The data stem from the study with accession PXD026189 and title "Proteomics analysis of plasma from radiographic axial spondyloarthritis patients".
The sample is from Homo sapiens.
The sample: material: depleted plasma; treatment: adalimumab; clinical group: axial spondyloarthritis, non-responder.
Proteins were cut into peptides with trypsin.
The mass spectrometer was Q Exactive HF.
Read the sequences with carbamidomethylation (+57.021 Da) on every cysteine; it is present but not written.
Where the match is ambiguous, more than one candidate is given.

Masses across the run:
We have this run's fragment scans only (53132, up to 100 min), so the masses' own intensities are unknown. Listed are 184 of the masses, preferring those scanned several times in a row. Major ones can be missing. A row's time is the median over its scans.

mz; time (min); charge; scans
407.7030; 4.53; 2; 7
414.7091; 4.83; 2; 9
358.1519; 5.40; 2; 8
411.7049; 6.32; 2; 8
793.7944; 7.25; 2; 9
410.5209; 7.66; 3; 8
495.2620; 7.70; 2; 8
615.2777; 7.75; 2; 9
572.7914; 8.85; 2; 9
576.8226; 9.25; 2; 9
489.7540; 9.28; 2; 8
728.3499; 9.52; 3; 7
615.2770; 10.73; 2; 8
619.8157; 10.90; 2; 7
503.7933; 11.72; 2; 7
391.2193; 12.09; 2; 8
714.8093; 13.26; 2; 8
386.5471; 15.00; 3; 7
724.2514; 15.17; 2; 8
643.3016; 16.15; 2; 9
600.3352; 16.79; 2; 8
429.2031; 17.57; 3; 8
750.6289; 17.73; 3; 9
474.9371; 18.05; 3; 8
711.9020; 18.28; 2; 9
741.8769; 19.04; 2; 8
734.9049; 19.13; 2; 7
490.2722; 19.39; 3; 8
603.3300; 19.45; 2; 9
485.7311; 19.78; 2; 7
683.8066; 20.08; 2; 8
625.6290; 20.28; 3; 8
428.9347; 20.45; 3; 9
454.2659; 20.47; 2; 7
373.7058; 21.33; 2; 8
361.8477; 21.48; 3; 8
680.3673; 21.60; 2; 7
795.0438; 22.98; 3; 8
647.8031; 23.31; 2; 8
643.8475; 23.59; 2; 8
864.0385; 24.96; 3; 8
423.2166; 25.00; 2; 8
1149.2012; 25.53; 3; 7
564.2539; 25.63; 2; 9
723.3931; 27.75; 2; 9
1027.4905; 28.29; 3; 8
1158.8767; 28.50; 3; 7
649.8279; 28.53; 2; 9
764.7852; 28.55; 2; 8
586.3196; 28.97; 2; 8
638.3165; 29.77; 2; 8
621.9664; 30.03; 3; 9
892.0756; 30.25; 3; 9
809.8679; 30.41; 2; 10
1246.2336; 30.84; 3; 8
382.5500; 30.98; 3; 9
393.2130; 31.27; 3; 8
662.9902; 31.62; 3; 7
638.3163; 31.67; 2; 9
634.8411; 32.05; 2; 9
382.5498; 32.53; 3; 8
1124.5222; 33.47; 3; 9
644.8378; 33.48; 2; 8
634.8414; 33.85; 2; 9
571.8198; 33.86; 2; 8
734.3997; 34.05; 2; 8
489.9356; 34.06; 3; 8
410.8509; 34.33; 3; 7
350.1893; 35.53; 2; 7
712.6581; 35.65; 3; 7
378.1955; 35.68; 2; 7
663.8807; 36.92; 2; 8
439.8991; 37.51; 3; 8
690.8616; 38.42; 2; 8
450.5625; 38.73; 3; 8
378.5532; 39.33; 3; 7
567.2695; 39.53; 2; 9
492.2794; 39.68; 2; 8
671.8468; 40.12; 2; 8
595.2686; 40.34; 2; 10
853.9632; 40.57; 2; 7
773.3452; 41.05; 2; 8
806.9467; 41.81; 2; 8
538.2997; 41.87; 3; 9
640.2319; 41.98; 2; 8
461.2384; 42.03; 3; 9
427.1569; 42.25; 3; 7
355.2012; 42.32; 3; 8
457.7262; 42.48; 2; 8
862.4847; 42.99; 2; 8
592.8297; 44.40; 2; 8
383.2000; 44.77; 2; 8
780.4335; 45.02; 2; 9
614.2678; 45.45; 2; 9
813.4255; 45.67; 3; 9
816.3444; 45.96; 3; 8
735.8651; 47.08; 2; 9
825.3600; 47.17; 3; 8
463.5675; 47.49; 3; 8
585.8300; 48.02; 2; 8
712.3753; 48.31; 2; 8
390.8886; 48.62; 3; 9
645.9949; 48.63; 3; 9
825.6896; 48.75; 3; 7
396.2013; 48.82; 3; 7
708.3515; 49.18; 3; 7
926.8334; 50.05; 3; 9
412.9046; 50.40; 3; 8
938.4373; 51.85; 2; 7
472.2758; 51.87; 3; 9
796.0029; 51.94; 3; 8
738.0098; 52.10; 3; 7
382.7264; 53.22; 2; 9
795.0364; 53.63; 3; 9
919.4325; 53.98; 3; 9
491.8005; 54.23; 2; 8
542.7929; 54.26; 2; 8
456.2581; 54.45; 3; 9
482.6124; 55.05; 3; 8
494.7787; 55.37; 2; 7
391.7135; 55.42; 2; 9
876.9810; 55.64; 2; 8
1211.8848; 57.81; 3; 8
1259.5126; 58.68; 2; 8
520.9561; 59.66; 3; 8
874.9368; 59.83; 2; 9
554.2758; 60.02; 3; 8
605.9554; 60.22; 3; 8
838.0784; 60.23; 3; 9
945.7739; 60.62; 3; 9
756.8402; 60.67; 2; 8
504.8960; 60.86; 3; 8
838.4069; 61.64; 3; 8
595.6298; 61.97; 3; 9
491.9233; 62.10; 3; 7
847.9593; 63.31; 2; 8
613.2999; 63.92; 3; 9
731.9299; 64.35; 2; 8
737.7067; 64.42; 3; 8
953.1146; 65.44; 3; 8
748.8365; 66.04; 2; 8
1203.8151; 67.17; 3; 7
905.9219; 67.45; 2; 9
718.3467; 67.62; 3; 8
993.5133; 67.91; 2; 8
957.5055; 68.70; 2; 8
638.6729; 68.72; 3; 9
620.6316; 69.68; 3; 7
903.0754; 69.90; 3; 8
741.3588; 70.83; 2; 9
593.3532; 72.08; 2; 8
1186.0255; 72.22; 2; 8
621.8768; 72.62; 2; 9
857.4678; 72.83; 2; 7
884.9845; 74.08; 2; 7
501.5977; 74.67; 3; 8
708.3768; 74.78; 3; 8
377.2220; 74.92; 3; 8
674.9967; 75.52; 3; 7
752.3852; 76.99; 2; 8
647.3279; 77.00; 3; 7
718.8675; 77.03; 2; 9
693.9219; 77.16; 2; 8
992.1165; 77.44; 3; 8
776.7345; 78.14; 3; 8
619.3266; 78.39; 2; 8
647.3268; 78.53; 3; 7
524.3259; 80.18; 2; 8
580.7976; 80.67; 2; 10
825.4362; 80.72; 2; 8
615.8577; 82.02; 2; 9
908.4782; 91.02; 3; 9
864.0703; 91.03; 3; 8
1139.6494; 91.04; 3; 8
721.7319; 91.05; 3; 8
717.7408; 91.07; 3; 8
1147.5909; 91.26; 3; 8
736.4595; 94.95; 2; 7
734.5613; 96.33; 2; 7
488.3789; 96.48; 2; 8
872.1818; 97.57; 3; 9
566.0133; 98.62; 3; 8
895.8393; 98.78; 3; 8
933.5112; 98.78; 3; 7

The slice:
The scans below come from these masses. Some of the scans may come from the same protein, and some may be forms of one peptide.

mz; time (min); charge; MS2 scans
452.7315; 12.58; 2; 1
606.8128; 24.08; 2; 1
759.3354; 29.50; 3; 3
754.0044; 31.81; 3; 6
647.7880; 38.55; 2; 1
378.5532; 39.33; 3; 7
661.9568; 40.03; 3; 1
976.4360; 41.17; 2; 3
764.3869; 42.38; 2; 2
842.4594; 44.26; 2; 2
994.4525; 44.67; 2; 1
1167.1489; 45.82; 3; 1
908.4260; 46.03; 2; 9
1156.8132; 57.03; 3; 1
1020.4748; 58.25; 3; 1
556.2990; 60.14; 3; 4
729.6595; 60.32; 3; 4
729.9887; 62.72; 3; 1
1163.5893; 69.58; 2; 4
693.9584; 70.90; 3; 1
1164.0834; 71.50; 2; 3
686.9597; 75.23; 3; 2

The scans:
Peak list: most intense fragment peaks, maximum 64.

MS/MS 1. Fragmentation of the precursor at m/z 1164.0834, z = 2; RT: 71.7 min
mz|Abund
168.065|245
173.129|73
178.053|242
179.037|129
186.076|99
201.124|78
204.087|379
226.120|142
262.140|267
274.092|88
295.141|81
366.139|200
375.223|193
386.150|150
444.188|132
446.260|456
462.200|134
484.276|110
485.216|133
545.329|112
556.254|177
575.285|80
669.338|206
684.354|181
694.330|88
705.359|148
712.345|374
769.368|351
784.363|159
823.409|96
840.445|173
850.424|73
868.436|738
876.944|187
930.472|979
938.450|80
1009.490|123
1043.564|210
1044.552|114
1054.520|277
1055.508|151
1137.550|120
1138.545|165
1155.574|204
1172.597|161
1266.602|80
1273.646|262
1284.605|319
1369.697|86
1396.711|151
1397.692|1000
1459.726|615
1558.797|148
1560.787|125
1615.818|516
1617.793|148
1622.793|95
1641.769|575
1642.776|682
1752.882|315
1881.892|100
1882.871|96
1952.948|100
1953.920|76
Fragment matches: {"y2 +DK": 262.140, "y3 +I": 375.223, "y4 +A": 446.260, "y5 +V": 545.329, "y6 +C": 705.359, "y8 +PQ": 930.472, "y9 +L": 1043.564, "y10 +Q(deam)": 1172.597, "y11 +T": 1273.646, "y12 +W": 1459.726, "y13 +V": 1558.797, "y14 +G": 1615.818, "y15 +H": 1752.882, "y15(2+)": 876.944, "b2 +SI": 201.124, "b4 +TC": 462.200, "b5 +I": 575.285, "b6 +H": 712.345, "b7 +G": 769.368, "b8 +V": 868.436, "b9 +W": 1054.520, "b10 +T": 1155.574, "b11 +Q(deam)": 1284.605, "b12 +L": 1397.692, "b14 +PQ": 1622.793, "b16 +CV": 1881.892, "b17 +A": 1952.948, "y18-NH3(2+)": 1055.508, "b4-H2O": 444.188, "b6-H2O": 694.330, "b8-H2O": 850.424, "b10-H2O": 1137.550, "b11-H2O": 1266.602, "a2": 173.129, "a6": 684.354, "a8": 840.445, "a12": 1369.697, "PQ internal": 226.120, "PQC internal": 386.150, "PQCV internal": 485.216, "PQCVA internal": 556.254, "PQCVAI internal": 669.338, "b10-H2O 13C": 1138.545}
Putative IDs: {"SITCIHGVWTQ(deam)LPQCVAIDK": 0.99}
From: Complement factor H (CFH, P08603)

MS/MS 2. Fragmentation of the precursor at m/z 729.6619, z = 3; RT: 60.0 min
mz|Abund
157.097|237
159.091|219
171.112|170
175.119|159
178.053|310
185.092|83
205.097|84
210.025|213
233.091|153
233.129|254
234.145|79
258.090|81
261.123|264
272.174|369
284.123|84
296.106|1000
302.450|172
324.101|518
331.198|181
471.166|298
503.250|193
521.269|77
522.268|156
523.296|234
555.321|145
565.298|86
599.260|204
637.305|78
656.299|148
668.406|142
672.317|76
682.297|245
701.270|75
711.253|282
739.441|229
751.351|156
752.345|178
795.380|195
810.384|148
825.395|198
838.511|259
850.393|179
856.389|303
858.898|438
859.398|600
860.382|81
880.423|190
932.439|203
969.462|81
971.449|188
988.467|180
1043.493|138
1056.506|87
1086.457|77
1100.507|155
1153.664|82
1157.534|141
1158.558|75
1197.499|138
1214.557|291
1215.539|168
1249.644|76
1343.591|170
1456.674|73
Fragment matches: {"y4": 523.296, "y7 +NQN(deam)": 880.423, "y8 +Y": 1043.493, "y9 +G": 1100.507, "y10 +N": 1214.557, "y11 +E": 1343.591, "y12 +L": 1456.674, "y14(2+) +PY": 858.898, "y15(2+) +F": 932.439, "b2 +CY": 324.101, "b3 +F": 471.166, "y10-NH3(2+)": 599.260, "y14-NH3(2+)": 850.393, "a2": 296.106, "PYLE internal": 503.250, "y14(2+) 13C": 859.398}
Putative IDs: {"CYFPYLENGYNQN(deam)YGRK": 0.45, "CYFPYLENGYNQ(deam)NYGRK": 0.30, "CYFPYLENGYN(deam)QNYGRK": 0.20}
Too few site-determining ions to place the modification firmly.
From: Complement factor H (CFH, P08603) (or a close relative)

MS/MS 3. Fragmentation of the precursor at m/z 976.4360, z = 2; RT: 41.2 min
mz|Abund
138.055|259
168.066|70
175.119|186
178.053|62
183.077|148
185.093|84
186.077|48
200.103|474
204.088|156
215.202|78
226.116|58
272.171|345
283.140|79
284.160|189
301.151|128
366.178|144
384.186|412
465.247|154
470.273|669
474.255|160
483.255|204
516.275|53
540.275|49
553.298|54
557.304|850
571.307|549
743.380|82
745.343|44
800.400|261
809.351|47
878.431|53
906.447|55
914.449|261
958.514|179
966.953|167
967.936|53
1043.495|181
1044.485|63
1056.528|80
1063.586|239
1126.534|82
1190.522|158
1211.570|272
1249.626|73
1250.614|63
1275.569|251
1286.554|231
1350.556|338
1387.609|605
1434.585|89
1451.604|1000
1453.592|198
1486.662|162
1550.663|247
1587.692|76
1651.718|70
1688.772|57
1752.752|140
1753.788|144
Fragment matches: {"y1 +R": 175.119, "y2 +P": 272.171, "y4 +PT": 470.273, "y5 +S": 557.304, "y6 +W": 743.380, "y7 +G": 800.400, "y8 +N": 914.449, "y9 +E": 1043.495, "y10 +M(ox)": 1190.522, "y11 +C": 1350.556, "y12 +T": 1451.604, "y13 +V": 1550.663, "y14 +T": 1651.718, "y15 +T": 1752.752, "b2 +AQ": 200.103, "b3 +T": 301.151, "y5-NH3": 540.275, "y10-CH4SO": 1126.534, "y11-CH4SO": 1286.554, "y12-CH4SO": 1387.609, "y12-NH3": 1434.585, "y15-CH4SO": 1688.772, "b2-NH3": 183.077, "b3-H2O": 283.140, "b4-H2O": 384.186, "b5-H2O": 483.255, "precursor-NH3(2+)": 967.936, "SP internal": 185.093}
Putative IDs: {"AQTTVTCM(ox)ENGWSPTPR": 0.99}
From: Complement factor H (CFH, P08603)

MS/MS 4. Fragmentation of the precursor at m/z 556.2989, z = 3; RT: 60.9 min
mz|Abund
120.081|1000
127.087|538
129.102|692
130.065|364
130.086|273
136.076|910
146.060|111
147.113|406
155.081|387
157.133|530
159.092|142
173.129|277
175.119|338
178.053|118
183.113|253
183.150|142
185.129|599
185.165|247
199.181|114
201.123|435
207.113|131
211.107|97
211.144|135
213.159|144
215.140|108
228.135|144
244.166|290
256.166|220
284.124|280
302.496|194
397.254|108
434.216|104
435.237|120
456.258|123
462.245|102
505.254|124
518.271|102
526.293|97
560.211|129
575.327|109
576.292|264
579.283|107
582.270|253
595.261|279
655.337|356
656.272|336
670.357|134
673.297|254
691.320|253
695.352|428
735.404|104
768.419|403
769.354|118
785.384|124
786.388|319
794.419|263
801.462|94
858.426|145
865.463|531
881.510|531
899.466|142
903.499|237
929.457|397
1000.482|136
Fragment matches: {"y1 +K": 147.113, "y3 +HL": 397.254, "y4 +E": 526.293, "y5 +E": 655.337, "y6 +L": 768.419, "y7 +I": 881.510, "b5": 560.211, "b6 +L": 673.297, "b7 +I": 786.388, "b8 +I": 899.466, "y1-H2O": 129.102, "y1-NH3": 130.086, "b6-NH3": 656.272, "b7-NH3": 769.354, "b12-H2O(2+)": 695.352}
Putative IDs: {"CKSSN(-nh3)LIILEEHLK": 0.70, "none of these": 0.30}
From: Complement factor H (CFH, P08603), if the peptide is right

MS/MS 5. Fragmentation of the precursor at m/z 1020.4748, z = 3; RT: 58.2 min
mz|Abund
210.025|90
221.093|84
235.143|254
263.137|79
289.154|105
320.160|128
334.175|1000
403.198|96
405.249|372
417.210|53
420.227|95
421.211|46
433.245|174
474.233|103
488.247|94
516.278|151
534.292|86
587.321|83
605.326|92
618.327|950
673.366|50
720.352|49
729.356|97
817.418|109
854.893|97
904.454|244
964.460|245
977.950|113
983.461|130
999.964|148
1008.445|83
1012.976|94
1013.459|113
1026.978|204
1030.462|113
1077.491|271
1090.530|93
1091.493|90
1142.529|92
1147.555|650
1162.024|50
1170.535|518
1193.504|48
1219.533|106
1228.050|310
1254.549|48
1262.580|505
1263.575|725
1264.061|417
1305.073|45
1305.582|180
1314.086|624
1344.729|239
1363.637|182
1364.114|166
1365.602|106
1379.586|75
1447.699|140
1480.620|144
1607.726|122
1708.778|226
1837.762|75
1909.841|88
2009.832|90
Fragment matches: {"y3 +CIK": 420.227, "y5 +PT": 618.327, "y7 +AQ": 817.418, "y8 +S": 904.454, "y9 +W": 1090.530, "y10 +G": 1147.555, "y11 +D": 1262.580, "y13 +GK": 1447.699, "y14 +C": 1607.726, "y15 +T": 1708.778, "y15(2+)": 854.893, "y18(2+) +GSI": 983.461, "y19(2+) +S": 1026.978, "y20(2+) +T": 1077.491, "y22(2+) +GE": 1170.535, "y23(2+) +D": 1228.050, "y24(2+) +A": 1263.575, "y25(2+) +T": 1314.086, "b3 +LGY": 334.175, "b4 +V": 433.245, "b5 +T": 534.292, "b6 +A": 605.326, "b7 +D": 720.352, "y3-NH3": 403.198, "y6-NH3": 729.356, "y22-NH3(2+)": 1162.024, "y23-NH3(2+)": 1219.533, "y24-H2O(2+)": 1254.549, "y25-H2O(2+)": 1305.073, "y25-NH3(2+)": 1305.582, "b5-H2O": 516.278, "b6-H2O": 587.321, "a4": 405.249, "GY internal": 221.093, "YV-CO internal": 235.143, "YV internal": 263.137, "GYV internal": 320.160, "GYVT internal": 421.211}
Putative IDs: {"LGYVTADGETSGSITCGKDGWSAQPTCIK": 0.99}
From: Complement factor H (CFH, P08603)

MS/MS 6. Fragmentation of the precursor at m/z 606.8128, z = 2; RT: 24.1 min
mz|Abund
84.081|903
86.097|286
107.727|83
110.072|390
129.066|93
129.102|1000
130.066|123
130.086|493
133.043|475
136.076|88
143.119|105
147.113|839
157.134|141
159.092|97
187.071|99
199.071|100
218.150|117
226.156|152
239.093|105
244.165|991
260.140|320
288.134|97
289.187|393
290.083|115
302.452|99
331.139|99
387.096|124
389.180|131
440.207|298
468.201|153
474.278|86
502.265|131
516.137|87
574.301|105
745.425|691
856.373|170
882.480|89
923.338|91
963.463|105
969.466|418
Fragment matches: {"y1 +K": 147.113, "y2 +P": 244.165, "y7": 745.425, "y8 +H": 882.480, "b3 +VAC": 331.139, "b4 +H": 468.201, "b8": 856.373, "b9 +L": 969.466, "y1-H2O": 129.102, "y1-NH3": 130.086, "y2-H2O": 226.156, "a2": 143.119, "a4": 440.207, "PGYA internal": 389.180, "PGYAL internal": 502.265, "imm(K-NH3)": 84.081, "imm(L/I)": 86.097, "imm(H)": 110.072, "imm(C(cam))": 133.043, "imm(Y)": 136.076}
Putative IDs: {"VACHPGYALPK": 0.99}
From: Complement factor H (CFH, P08603)

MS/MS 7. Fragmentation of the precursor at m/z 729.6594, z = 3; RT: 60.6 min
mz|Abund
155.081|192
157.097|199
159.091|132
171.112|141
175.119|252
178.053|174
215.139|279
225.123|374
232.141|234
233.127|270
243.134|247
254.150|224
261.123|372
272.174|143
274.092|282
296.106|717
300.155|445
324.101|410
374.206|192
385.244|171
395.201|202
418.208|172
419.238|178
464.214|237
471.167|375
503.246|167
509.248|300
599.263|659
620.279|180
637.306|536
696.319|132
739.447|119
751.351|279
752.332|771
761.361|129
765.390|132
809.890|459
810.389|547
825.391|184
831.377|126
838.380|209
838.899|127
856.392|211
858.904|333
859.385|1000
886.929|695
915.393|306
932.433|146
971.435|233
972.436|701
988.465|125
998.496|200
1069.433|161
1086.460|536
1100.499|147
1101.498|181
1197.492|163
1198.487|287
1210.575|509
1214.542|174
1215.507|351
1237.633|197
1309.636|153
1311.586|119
Fragment matches: {"y1 +R": 175.119, "y2 +G": 232.141, "y3 +Y": 395.201, "y4 +N": 509.248, "y5 +Q": 637.306, "y6 +N(deam)": 752.332, "y7 +Y": 915.393, "y9 +NG": 1086.460, "y10 +E": 1215.507, "b4": 599.263, "b5 +P": 696.319, "b6 +Y": 859.385, "b8 +LE": 1101.498, "y5-NH3": 620.279, "y9-NH3": 1069.433, "y10-H2O": 1197.492, "y10-NH3": 1198.487, "PYL internal": 374.206, "CYF internal": 471.167}
Putative IDs: {"KCYFPYLENGYN(deam)QNYGR": 0.70, "KCYFPYLEN(deam)GYNQNYGR": 0.25}
Too few site-determining ions to place the modification firmly.
From: Complement factor H (CFH, P08603) (or a close relative)

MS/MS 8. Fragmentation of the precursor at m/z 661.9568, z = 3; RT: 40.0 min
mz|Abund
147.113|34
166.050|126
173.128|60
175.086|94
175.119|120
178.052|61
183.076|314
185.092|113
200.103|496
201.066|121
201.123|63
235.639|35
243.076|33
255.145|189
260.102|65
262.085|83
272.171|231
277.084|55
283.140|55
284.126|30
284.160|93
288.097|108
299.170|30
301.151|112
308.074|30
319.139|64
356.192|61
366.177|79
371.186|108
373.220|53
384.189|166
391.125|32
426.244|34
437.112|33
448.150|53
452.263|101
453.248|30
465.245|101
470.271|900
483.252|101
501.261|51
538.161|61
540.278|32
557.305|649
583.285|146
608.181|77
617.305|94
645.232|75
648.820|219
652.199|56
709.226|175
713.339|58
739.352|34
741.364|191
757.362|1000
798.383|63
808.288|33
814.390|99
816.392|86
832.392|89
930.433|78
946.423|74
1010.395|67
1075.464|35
Against scan 3, the neutral mass is about 31.99 Da heavier. Shared peaks include that scan's b2, b3, y1, y2, y4 and y5. Shifted by that mass: that scan's y7 to 832.392, y8 to 946.423, y9 to 1075.464.
Fragment matches: {"y1 +R": 175.119, "y2 +P": 272.171, "y3 +T": 373.220, "y4 +P": 470.271, "y4(2+)": 235.639, "y5 +S": 557.305, "y7 +GW(diox)": 832.392, "y8 +N": 946.423, "y9 +E": 1075.464, "b2 +AQ": 200.103, "b3 +T": 301.151, "b5 +TV": 501.261, "y2-NH3": 255.145, "y3-NH3": 356.192, "y4-H2O": 452.263, "y4-NH3": 453.248, "y5-NH3": 540.278, "y6-H2O": 757.362, "y7-H2O": 814.390, "b2-NH3": 183.076, "b3-H2O": 283.140, "b3-NH3": 284.126, "b4-H2O": 384.189, "b5-H2O": 483.252, "TV-CO internal": 173.128, "SP internal": 185.092, "TV internal": 201.123, "TC internal": 262.085, "M(ox)E internal": 277.084, "CM(ox) internal": 308.074, "M(ox)EN internal": 391.125, "CM(ox)E internal": 437.112, "M(ox)ENG internal": 448.150, "TCM(ox)E internal": 538.161}
Putative IDs: {"AQTTVTCM(ox)ENGW(diox)SPTPR": 0.90}
From: Complement factor H (CFH, P08603)

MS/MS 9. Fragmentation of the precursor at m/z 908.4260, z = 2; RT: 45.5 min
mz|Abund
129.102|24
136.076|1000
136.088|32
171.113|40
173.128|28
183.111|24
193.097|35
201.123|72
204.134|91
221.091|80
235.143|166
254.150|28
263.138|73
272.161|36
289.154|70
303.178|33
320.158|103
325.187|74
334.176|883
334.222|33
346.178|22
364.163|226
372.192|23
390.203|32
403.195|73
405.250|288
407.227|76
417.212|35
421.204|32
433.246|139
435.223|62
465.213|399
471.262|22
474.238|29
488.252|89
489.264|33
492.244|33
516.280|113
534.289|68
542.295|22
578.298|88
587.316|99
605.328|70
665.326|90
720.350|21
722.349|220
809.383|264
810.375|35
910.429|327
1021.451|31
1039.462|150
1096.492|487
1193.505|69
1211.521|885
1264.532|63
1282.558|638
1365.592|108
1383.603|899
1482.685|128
Relative to scan 5, this peptide measures about 1243.57 Da lighter. Recurring here: scan 5's b3, b4, b5, b6 and b7. Moved by the same mass: scan 5's y13 to 204.134 (y2 here), y14 to 364.163 (y3 here), y15 to 465.213 (y4 here).
Fragment matches: {"y2 +GK": 204.134, "y3 +C": 364.163, "y4 +T": 465.213, "y5 +I": 578.298, "y6 +S": 665.326, "y7 +G": 722.349, "y8 +S": 809.383, "y9 +T": 910.429, "y10 +E": 1039.462, "y11 +G": 1096.492, "y12 +D": 1211.521, "y13 +A": 1282.558, "y14 +T": 1383.603, "y15 +V": 1482.685, "b2 +LG": 171.113, "b3 +Y": 334.176, "b4 +V": 433.246, "b5 +T": 534.289, "b6 +A": 605.328, "b7 +D": 720.350, "y1-H2O": 129.102, "y10-H2O": 1021.451, "y12-H2O": 1193.505, "y14-H2O": 1365.592, "b5-H2O": 516.280, "b6-H2O": 587.316, "a4": 405.250, "VT-CO internal": 173.128, "VT-H2O internal": 183.111, "GY-CO internal": 193.097, "VT internal": 201.123, "GY internal": 221.091, "YV-CO internal": 235.143, "VTA-H2O internal": 254.150, "YV internal": 263.138, "VTA internal": 272.161, "GYV internal": 320.158, "YVTA internal": 435.223, "imm(Y)": 136.076}
Putative IDs: {"LGYVTADGETSGSITCGK": 0.99}
From: Complement factor H (CFH, P08603)

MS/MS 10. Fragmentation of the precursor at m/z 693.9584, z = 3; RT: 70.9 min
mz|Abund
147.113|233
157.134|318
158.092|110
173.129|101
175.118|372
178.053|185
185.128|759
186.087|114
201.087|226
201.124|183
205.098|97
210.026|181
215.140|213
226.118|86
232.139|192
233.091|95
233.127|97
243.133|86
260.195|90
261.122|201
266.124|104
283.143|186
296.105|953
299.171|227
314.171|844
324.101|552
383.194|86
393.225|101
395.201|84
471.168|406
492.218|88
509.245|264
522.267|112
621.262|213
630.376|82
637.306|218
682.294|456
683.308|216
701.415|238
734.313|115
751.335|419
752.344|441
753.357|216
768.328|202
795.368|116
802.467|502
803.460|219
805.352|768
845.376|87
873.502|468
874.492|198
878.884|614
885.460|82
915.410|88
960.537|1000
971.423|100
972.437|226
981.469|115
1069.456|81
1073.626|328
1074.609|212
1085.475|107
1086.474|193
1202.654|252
Fragment matches: {"y1 +R": 175.118, "y2 +G": 232.139, "y3 +Y": 395.201, "y4 +N": 509.245, "y5 +Q": 637.306, "y6 +N": 751.335, "y8 +GY": 971.423, "y9 +N": 1085.475, "y13(2+)": 805.352, "y14(2+) +F": 878.884, "b2 +CY": 324.101, "b3 +F": 471.168, "y1-NH3": 158.092, "y4-NH3": 492.218, "y6-NH3": 734.313, "a2": 296.105}
Putative IDs: {"CYFPYLENGYNQNYGR + a sodium ion in place of a proton (+21.982 Da) (site open)": 0.90}
From: Complement factor H (CFH, P08603) (or a close relative)

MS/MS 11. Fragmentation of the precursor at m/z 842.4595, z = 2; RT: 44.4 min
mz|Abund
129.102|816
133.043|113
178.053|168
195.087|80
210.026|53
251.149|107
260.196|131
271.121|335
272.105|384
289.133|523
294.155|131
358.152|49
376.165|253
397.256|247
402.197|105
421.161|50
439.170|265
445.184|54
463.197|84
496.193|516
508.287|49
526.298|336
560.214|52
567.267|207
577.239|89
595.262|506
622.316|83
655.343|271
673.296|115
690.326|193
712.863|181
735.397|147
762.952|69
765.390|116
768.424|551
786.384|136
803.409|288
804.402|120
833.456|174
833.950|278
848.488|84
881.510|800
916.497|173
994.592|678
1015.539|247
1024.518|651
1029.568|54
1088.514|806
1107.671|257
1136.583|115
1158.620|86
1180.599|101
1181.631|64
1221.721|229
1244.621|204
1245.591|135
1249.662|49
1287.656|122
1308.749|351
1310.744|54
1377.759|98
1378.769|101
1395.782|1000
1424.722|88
Fragment matches: {"y2 +LK": 260.196, "y3 +H": 397.256, "y4 +E": 526.298, "y5 +E": 655.343, "y6 +L": 768.424, "y7 +I": 881.510, "y8 +I": 994.592, "y9 +L": 1107.671, "y10 +N": 1221.721, "y11 +S": 1308.749, "y12 +S": 1395.782, "b2 +CK": 289.133, "b3 +S": 376.165, "b4 +S": 463.197, "b5 +N": 577.239, "b6 +L": 690.326, "b7 +I": 803.409, "b8 +I": 916.497, "b9 +L": 1029.568, "b10 +E": 1158.620, "b11 +E": 1287.656, "b12 +H": 1424.722, "b12(2+)": 712.863, "y1-H2O": 129.102, "y4-H2O": 508.287, "y12-H2O": 1377.759, "y12-NH3": 1378.769, "b2-H2O": 271.121, "b2-NH3": 272.105, "b3-H2O": 358.152, "b4-H2O": 445.184, "b5-NH3": 560.214, "b6-NH3": 673.296, "b7-NH3": 786.384, "a1": 133.043, "precursor-H2O(2+)": 833.456, "precursor-NH3(2+)": 833.950, "HL internal": 251.149, "SSNL internal": 402.197}
Putative IDs: {"CKSSNLIILEEHLK": 0.99}
From: Complement factor H (CFH, P08603)

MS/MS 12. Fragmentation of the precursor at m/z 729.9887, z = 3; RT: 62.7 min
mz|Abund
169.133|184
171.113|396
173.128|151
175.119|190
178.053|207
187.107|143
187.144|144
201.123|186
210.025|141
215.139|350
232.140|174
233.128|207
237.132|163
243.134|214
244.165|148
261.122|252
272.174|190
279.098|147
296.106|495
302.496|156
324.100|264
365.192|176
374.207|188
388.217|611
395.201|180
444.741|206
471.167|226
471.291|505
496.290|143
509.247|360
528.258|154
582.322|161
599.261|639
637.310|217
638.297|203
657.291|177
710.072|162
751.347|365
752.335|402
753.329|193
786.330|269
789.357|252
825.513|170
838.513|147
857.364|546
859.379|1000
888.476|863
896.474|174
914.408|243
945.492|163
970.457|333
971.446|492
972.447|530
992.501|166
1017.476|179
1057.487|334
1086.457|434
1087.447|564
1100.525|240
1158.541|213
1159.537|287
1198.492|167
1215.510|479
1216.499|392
Fragment matches: {"y1 +R": 175.119, "y2 +G": 232.140, "y3 +Y": 395.201, "y4 +N": 509.247, "y5 +Q": 637.310, "y6 +N": 751.347, "y7 +Y": 914.408, "y8 +G": 971.446, "y9 +N(deam)": 1086.457, "y10 +E": 1215.510, "b4": 599.261, "b6 +PY": 859.379, "b7 +L": 972.447, "y10-NH3": 1198.492, "y13-NH3(2+)": 786.330, "PYL internal": 374.207, "CYF internal": 471.167}
Putative IDs: {"KCYFPYLEN(deam)GYNQNYGR selected as M+1": 0.90}
From: Complement factor H (CFH, P08603) (or a close relative)

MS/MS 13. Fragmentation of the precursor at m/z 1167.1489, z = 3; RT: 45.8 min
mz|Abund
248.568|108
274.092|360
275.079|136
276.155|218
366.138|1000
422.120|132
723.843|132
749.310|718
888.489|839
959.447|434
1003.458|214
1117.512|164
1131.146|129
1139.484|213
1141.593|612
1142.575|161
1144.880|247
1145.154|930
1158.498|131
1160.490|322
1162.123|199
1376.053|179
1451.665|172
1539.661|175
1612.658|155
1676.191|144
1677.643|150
Fragment matches: no assignments
Putative IDs: not identified

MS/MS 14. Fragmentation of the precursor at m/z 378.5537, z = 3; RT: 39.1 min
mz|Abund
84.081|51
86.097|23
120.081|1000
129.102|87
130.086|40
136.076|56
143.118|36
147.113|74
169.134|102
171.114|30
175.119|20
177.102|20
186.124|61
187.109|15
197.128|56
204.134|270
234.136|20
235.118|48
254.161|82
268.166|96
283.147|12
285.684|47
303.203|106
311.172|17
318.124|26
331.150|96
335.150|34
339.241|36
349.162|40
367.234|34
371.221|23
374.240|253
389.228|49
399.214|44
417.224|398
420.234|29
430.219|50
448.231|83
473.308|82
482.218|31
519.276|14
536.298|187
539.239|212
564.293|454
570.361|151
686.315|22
Fragment matches: {"y1 +K": 147.113, "y2 +G": 204.134, "y3 +V": 303.203, "y4 +A": 374.240, "y5 +V": 473.308, "y6 +P": 570.361, "y6(2+)": 285.684, "b2 +RP": 254.161, "b3 +Y": 417.224, "b4 +F": 564.293, "y1-H2O": 129.102, "y1-NH3": 130.086, "y2-H2O": 186.124, "y2-NH3": 187.109, "b3-H2O": 399.214, "a3": 389.228, "a4": 536.298, "VA-CO internal": 143.118, "PV-CO internal": 169.134, "VA internal": 171.114, "PV internal": 197.128, "PVA internal": 268.166, "PVAV internal": 367.234, "imm(K-NH3)": 84.081, "imm(F)": 120.081, "imm(Y)": 136.076}
Putative IDs: {"RPYFPVAVGK": 0.99}
From: Complement factor H (CFH, P08603) (or a close relative)
Another precursor seems to contribute: HPNVFGFCR, 3+, precursor 378.52. Ions: y1 175.119, b2 235.118, y2 335.150, b3 349.162, b4 448.231, y3 482.218, y4 539.239

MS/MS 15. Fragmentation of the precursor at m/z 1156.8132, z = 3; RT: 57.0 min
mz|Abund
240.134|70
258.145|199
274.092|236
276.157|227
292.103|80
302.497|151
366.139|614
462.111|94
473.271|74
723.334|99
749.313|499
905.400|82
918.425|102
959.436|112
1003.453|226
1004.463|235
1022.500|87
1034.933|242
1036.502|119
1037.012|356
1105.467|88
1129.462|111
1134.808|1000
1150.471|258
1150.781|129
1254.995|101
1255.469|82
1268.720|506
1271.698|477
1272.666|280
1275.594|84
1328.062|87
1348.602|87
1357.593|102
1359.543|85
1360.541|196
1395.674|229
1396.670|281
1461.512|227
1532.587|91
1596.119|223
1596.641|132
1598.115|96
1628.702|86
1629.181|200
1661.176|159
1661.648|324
Fragment matches: {"y2 +EK": 276.157, "y6": 749.313, "y8 +PL": 959.436, "y12(2+)": 723.334, "y17(2+)": 1003.453, "y22(2+)": 1275.594, "b21(2+)": 1255.469, "b23(2+) +PL": 1360.541, "b26(2+) +PSC": 1532.587, "b28(2+) +EE": 1661.648, "y2-H2O": 258.145, "y23-NH3(2+)": 1348.602, "precursor-H2O(3+)": 1150.781}
Putative IDs: {"CN(deam)MGYEYSERGDAVCTESGWRPLPSCEEK": 0.55, "CNMGYEYSERGDAVCTESGWRPLPSCEEK selected as M+1": 0.05, "none of these": 0.40}
The 1 Da shift has two readings: isotope or deamidation.
From: Complement factor H (CFH, P08603), if the peptide is right

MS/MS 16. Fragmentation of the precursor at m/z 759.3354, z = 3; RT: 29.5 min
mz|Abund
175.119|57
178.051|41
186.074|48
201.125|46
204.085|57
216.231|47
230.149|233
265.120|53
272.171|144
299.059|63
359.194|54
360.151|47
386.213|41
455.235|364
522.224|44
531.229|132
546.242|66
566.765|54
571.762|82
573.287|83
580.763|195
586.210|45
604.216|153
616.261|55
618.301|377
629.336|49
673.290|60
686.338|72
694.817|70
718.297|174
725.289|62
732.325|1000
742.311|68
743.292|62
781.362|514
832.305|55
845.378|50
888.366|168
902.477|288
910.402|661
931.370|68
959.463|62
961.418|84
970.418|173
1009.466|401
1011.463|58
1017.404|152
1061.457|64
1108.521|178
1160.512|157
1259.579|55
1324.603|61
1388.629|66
Fragment matches: no assignments
Putative IDs: no peptide assigned

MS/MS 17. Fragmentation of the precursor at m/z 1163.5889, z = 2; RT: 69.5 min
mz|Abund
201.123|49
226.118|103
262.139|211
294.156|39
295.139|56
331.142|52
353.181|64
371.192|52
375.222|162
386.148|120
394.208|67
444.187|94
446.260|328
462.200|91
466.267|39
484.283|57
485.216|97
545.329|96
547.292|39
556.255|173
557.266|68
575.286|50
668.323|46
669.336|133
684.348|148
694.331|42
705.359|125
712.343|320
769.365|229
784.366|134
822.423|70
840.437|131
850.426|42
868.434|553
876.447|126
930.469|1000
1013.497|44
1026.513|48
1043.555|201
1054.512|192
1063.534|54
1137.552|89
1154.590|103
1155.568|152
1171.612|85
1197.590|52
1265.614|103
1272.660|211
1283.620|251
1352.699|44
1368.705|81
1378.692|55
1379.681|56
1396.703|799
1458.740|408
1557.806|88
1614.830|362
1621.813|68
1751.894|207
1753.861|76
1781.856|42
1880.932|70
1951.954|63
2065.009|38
Relative to scan 1, the neutral mass is about 0.99 Da lighter. Shared peaks include scan 1's b10, y2, y3, y4, y5, y6, y8 and y9. Shifted by that mass: that scan's b11 to 1283.620, b12 to 1396.703, b14 to 1621.813, b17 to 1951.954, y10 to 1171.612.
Fragment matches: {"y2 +DK": 262.139, "y3 +I": 375.222, "y4 +A": 446.260, "y5 +V": 545.329, "y6 +C": 705.359, "y8 +PQ": 930.469, "y9 +L": 1043.555, "y10 +Q": 1171.612, "y11 +T": 1272.660, "y12 +W": 1458.740, "y13 +V": 1557.806, "y14 +G": 1614.830, "y15 +H": 1751.894, "y15(2+)": 876.447, "y18(2+) +TCI": 1063.534, "b2 +SI": 201.123, "b4 +TC": 462.200, "b5 +I": 575.286, "b6 +H": 712.343, "b7 +G": 769.365, "b8 +V": 868.434, "b9 +W": 1054.512, "b10 +T": 1155.568, "b11 +Q": 1283.620, "b12 +L": 1396.703, "b14 +PQ": 1621.813, "b15 +C": 1781.856, "b17 +VA": 1951.954, "b4-H2O": 444.187, "b6-H2O": 694.331, "b8-H2O": 850.426, "b10-H2O": 1137.552, "b11-H2O": 1265.614, "b12-H2O": 1378.692, "b12-NH3": 1379.681, "a5": 547.292, "a6": 684.348, "a8": 840.437, "a9": 1026.513, "a12": 1368.705, "precursor-H2O(2+)": 1154.590, "PQ internal": 226.118, "HGV internal": 294.156, "CVA internal": 331.142, "PQC internal": 386.148, "PQCV internal": 485.216, "PQCVA internal": 556.255, "PQCVAI internal": 669.336}
Putative IDs: {"SITCIHGVWTQLPQCVAIDK": 0.99}
From: Complement factor H (CFH, P08603)

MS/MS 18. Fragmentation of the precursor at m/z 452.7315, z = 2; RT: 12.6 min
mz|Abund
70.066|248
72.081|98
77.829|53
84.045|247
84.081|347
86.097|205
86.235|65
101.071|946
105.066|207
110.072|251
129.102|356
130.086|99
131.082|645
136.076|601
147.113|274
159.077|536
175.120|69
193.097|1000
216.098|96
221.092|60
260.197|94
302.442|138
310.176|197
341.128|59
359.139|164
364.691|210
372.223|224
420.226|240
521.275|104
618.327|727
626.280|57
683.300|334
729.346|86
Fragment matches: {"y1 +K": 147.113, "y2 +I": 260.197, "y3 +C": 420.226, "y4 +T": 521.275, "y5 +P": 618.327, "b2 +SA": 159.077, "y1-H2O": 129.102, "y1-NH3": 130.086, "y6-H2O(2+)": 364.691, "a2": 131.082, "PTC-H2O internal": 341.128, "PTC internal": 359.139, "imm(P)": 70.066, "imm(Q-NH3)": 84.045, "imm(K-NH3)": 84.081, "imm(L/I)": 86.097, "imm(Q)": 101.071}
Putative IDs: {"SAQPTCIK": 0.99}
From: Complement factor H (CFH, P08603)

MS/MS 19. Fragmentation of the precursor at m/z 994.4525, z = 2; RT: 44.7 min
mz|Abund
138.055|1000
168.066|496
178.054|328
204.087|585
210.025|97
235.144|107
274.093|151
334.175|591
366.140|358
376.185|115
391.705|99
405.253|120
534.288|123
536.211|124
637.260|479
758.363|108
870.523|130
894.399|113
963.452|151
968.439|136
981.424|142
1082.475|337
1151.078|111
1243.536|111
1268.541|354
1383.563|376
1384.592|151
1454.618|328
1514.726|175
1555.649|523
Relative to scan 9, the neutral mass is about 172.05 Da heavier. The peaks in common include scan 9's b3 and b5. Shifted by that mass: that scan's y2 to 376.185 (y4 here), y3 to 536.211 (y5 here), y4 to 637.260 (y6 here), y7 to 894.399 (y9 here), y8 to 981.424 (y10 here).
Fragment matches: {"y4": 376.185, "y5 +C": 536.211, "y6 +T": 637.260, "y9 +GSI": 894.399, "y10 +S": 981.424, "y11 +T": 1082.475, "y13 +GE": 1268.541, "y14 +D": 1383.563, "y15 +A": 1454.618, "y16 +T": 1555.649, "b3 +LGY": 334.175, "b5 +VT": 534.288}
Putative IDs: {"LGYVTADGETSGSITCGKDG": 0.99}
From: Complement factor H (CFH, P08603)

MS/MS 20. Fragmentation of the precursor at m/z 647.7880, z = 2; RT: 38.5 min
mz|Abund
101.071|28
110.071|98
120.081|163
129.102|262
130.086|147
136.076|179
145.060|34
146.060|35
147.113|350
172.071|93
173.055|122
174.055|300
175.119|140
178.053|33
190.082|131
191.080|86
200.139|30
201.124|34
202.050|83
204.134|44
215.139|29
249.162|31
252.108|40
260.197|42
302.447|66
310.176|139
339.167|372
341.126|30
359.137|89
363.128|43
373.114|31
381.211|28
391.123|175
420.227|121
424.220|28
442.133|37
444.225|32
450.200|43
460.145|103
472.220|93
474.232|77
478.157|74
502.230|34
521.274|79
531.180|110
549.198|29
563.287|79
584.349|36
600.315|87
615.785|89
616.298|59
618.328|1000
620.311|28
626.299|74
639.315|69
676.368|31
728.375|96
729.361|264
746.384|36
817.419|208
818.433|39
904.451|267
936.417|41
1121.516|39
Against scan 18, this peptide measures about 390.11 Da heavier. Shared peaks include scan 18's y1, y2, y3, y4 and y5. Shifted by that mass: that scan's b2 to 549.198 (b5 here).
Fragment matches: {"y1 +K": 147.113, "y2 +I": 260.197, "y3 +C": 420.227, "y4 +T": 521.274, "y5 +P": 618.328, "y6 +Q": 746.384, "y7 +A": 817.419, "y8 +S": 904.451, "b2 +DG": 173.055, "b3 +W(diox)": 391.123, "b4 +S": 478.157, "b5 +A": 549.198, "y1-H2O": 129.102, "y1-NH3": 130.086, "y5-H2O": 600.315, "y6-H2O": 728.375, "y6-NH3": 729.361, "b3-H2O": 373.114, "b4-H2O": 460.145, "b5-H2O": 531.180, "a2": 145.060, "a3": 363.128, "PTC-H2O internal": 341.126, "PTC internal": 359.137, "PTCI internal": 472.220, "imm(Q)": 101.071}
Putative IDs: {"DGW(diox)SAQPTCIK": 0.90}
From: Complement factor H (CFH, P08603)

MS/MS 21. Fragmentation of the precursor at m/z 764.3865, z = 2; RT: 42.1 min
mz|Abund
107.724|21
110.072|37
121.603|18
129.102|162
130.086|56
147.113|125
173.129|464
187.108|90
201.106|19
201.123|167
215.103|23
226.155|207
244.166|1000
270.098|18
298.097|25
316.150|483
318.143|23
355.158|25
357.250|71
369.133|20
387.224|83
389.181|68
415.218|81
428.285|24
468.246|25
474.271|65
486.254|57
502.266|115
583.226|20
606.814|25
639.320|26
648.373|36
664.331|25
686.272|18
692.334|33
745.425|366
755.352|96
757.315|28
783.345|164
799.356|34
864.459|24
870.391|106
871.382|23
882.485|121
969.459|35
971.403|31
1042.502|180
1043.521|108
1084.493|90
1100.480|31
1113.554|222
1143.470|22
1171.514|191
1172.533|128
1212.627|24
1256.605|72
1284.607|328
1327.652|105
Against scan 6, the neutral mass is about 315.15 Da heavier. The peaks in common include scan 6's y1, y2, y7 and y8. Shifted by that mass: that scan's b4 to 783.345 (b7 here), b8 to 1171.514 (b11 here), b9 to 1284.607 (b12 here).
Fragment matches: {"y1 +K": 147.113, "y2 +P": 244.166, "y3 +L": 357.250, "y4 +A": 428.285, "y6 +GY": 648.373, "y7 +P": 745.425, "y8 +H": 882.485, "y9 +C": 1042.502, "y10 +A": 1113.554, "y11 +V": 1212.627, "y11(2+)": 606.814, "y12 +D": 1327.652, "y12(2+)": 664.331, "b2 +SI": 201.123, "b3 +D": 316.150, "b4 +V": 415.218, "b5 +A": 486.254, "b7 +CH": 783.345, "b10 +PGY": 1100.480, "b11 +A": 1171.514, "b12 +L": 1284.607, "y1-H2O": 129.102, "y1-NH3": 130.086, "y2-H2O": 226.155, "b5-H2O": 468.246, "a2": 173.129, "a4": 387.224, "a7": 755.352, "a12": 1256.605, "DV-CO internal": 187.108, "DV internal": 215.103, "CH internal": 298.097, "PGY internal": 318.143, "ACH internal": 369.133, "PGYA internal": 389.181, "PGYAL internal": 502.266, "imm(H)": 110.072}
Putative IDs: {"SIDVACHPGYALPK": 0.99}
From: Complement factor H (CFH, P08603)

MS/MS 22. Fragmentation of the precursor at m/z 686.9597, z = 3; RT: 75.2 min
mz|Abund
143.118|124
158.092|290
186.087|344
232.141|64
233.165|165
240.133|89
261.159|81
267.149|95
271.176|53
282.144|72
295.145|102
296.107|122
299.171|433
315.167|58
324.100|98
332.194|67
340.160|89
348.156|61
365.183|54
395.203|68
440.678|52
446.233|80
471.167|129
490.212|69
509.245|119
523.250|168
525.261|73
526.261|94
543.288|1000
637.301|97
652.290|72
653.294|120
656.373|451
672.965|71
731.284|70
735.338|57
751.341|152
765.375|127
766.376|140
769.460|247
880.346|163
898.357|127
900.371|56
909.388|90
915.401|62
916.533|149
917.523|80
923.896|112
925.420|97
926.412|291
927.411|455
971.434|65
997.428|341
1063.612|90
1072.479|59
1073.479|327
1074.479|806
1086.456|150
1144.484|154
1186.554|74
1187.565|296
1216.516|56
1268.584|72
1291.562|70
Fragment matches: {"y2 +GR": 232.141, "y3 +Y": 395.203, "y4 +N": 509.245, "y5 +Q": 637.301, "y6 +N": 751.341, "y8 +GY": 971.434, "y9 +N(deam)": 1086.456, "b2 +CY": 324.100, "b3 +F": 471.167, "b5 +PY": 731.284, "y1-NH3": 158.092, "a2": 296.107}
Putative IDs: {"CYFPYLEN(deam)GYNQNYGR": 0.40, "none of these": 0.60}
From: Complement factor H (CFH, P08603) (or a close relative), if the peptide is right

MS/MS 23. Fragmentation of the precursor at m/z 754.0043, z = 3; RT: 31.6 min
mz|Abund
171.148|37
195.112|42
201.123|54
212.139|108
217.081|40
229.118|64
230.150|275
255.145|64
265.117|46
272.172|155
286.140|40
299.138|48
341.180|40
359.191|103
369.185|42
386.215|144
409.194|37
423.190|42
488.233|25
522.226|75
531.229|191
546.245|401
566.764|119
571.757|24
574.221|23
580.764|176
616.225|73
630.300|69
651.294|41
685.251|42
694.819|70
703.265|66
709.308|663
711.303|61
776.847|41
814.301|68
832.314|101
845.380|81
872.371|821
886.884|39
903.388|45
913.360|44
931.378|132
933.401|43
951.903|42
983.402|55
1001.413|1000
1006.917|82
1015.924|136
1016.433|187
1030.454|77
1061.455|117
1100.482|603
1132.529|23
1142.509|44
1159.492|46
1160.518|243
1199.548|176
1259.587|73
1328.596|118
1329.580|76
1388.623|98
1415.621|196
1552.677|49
Fragment matches: {"y2 +PR": 272.172, "y3 +N": 386.215, "y4 +C": 546.245, "y5 +Y": 709.308, "y6 +Y": 872.371, "y7 +E": 1001.413, "y8 +V": 1100.482, "y9 +V": 1199.548, "y10 +E": 1328.596, "y11 +S": 1415.621, "y12 +H": 1552.677, "y12(2+)": 776.847, "y14(2+) +YG": 886.884, "y16(2+) +EE": 1015.924, "b2 +TK": 230.150, "b3 +E": 359.191, "b4 +E": 488.233, "b5 +Y": 651.294, "b7 +GH": 845.380, "b7(2+)": 423.190, "b9 +SE": 1061.455, "b9(2+)": 531.229, "b10 +V": 1160.518, "b10(2+)": 580.764, "b11 +V": 1259.587, "b11(2+)": 630.300, "b12 +E": 1388.623, "b12(2+)": 694.819, "y2-NH3": 255.145, "y3-NH3": 369.185, "y7-H2O": 983.402, "y16-H2O(2+)": 1006.917, "b2-H2O": 212.139, "b3-H2O": 341.180, "b9-H2O(2+)": 522.226, "b10-H2O": 1142.509, "b10-H2O(2+)": 571.757, "a10": 1132.529, "EV-CO internal": 201.123, "SE internal": 217.081, "EV internal": 229.118, "y16(2+) 13C": 1016.433}
Putative IDs: {"TKEEYGHSEVVEYYCNPR": 0.99}
From: Complement factor H (CFH, P08603)

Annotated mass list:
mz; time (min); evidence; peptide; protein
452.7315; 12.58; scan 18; SAQPTCIK; CFH
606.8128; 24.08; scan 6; VACHPGYALPK; CFH
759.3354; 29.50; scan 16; unknown; -
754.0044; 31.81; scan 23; TKEEYGHSEVVEYYCNPR; CFH
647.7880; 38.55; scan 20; DGW(diox)SAQPTCIK; CFH
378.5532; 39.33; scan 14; RPYFPVAVGK; CFH (or a close relative)
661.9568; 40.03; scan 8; AQTTVTCM(ox)ENGW(diox)SPTPR; CFH
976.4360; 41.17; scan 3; AQTTVTCM(ox)ENGWSPTPR; CFH
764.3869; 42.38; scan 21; SIDVACHPGYALPK; CFH
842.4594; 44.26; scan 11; CKSSNLIILEEHLK; CFH
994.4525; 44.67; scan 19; LGYVTADGETSGSITCGKDG; CFH
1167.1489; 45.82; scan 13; unknown; -
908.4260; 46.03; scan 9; LGYVTADGETSGSITCGK; CFH
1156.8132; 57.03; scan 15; CN(deam)MGYEYSERGDAVCTESGWRPLPSCEEK (uncertain); CFH, if the peptide is right
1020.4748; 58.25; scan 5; LGYVTADGETSGSITCGKDGWSAQPTCIK; CFH
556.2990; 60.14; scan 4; CKSSN(-nh3)LIILEEHLK (uncertain); CFH, if the peptide is right
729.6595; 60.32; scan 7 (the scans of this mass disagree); KCYFPYLENGYN(deam)QNYGR (site uncertain); CFH (or a close relative)
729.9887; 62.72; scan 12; KCYFPYLEN(deam)GYNQNYGR selected as M+1; CFH (or a close relative)
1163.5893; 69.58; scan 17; SITCIHGVWTQLPQCVAIDK; CFH
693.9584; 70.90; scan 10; CYFPYLENGYNQNYGR plus a sodium ion in place of a proton (+21.982 Da), site not determined; CFH (or a close relative)
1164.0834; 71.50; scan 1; SITCIHGVWTQ(deam)LPQCVAIDK; CFH
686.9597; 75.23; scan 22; CYFPYLEN(deam)GYNQNYGR (only a guess); CFH (or a close relative), if the peptide is right

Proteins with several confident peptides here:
- Scans 1, 2, 3, 5, 6, 7, 8, 9, 10, 11, 12, 14, 17, 18, 19, 20, 21 and 23: 15 peptides of Complement factor H (CFH, P08603). These scans cover residues 342-351, 388-405, 411-441, 479-507, 645-662, 730-749 and 753-766 of its 1231 residues. 4 of the peptides could also come from a close relative. Scans 4, 15 and 22 may belong here too.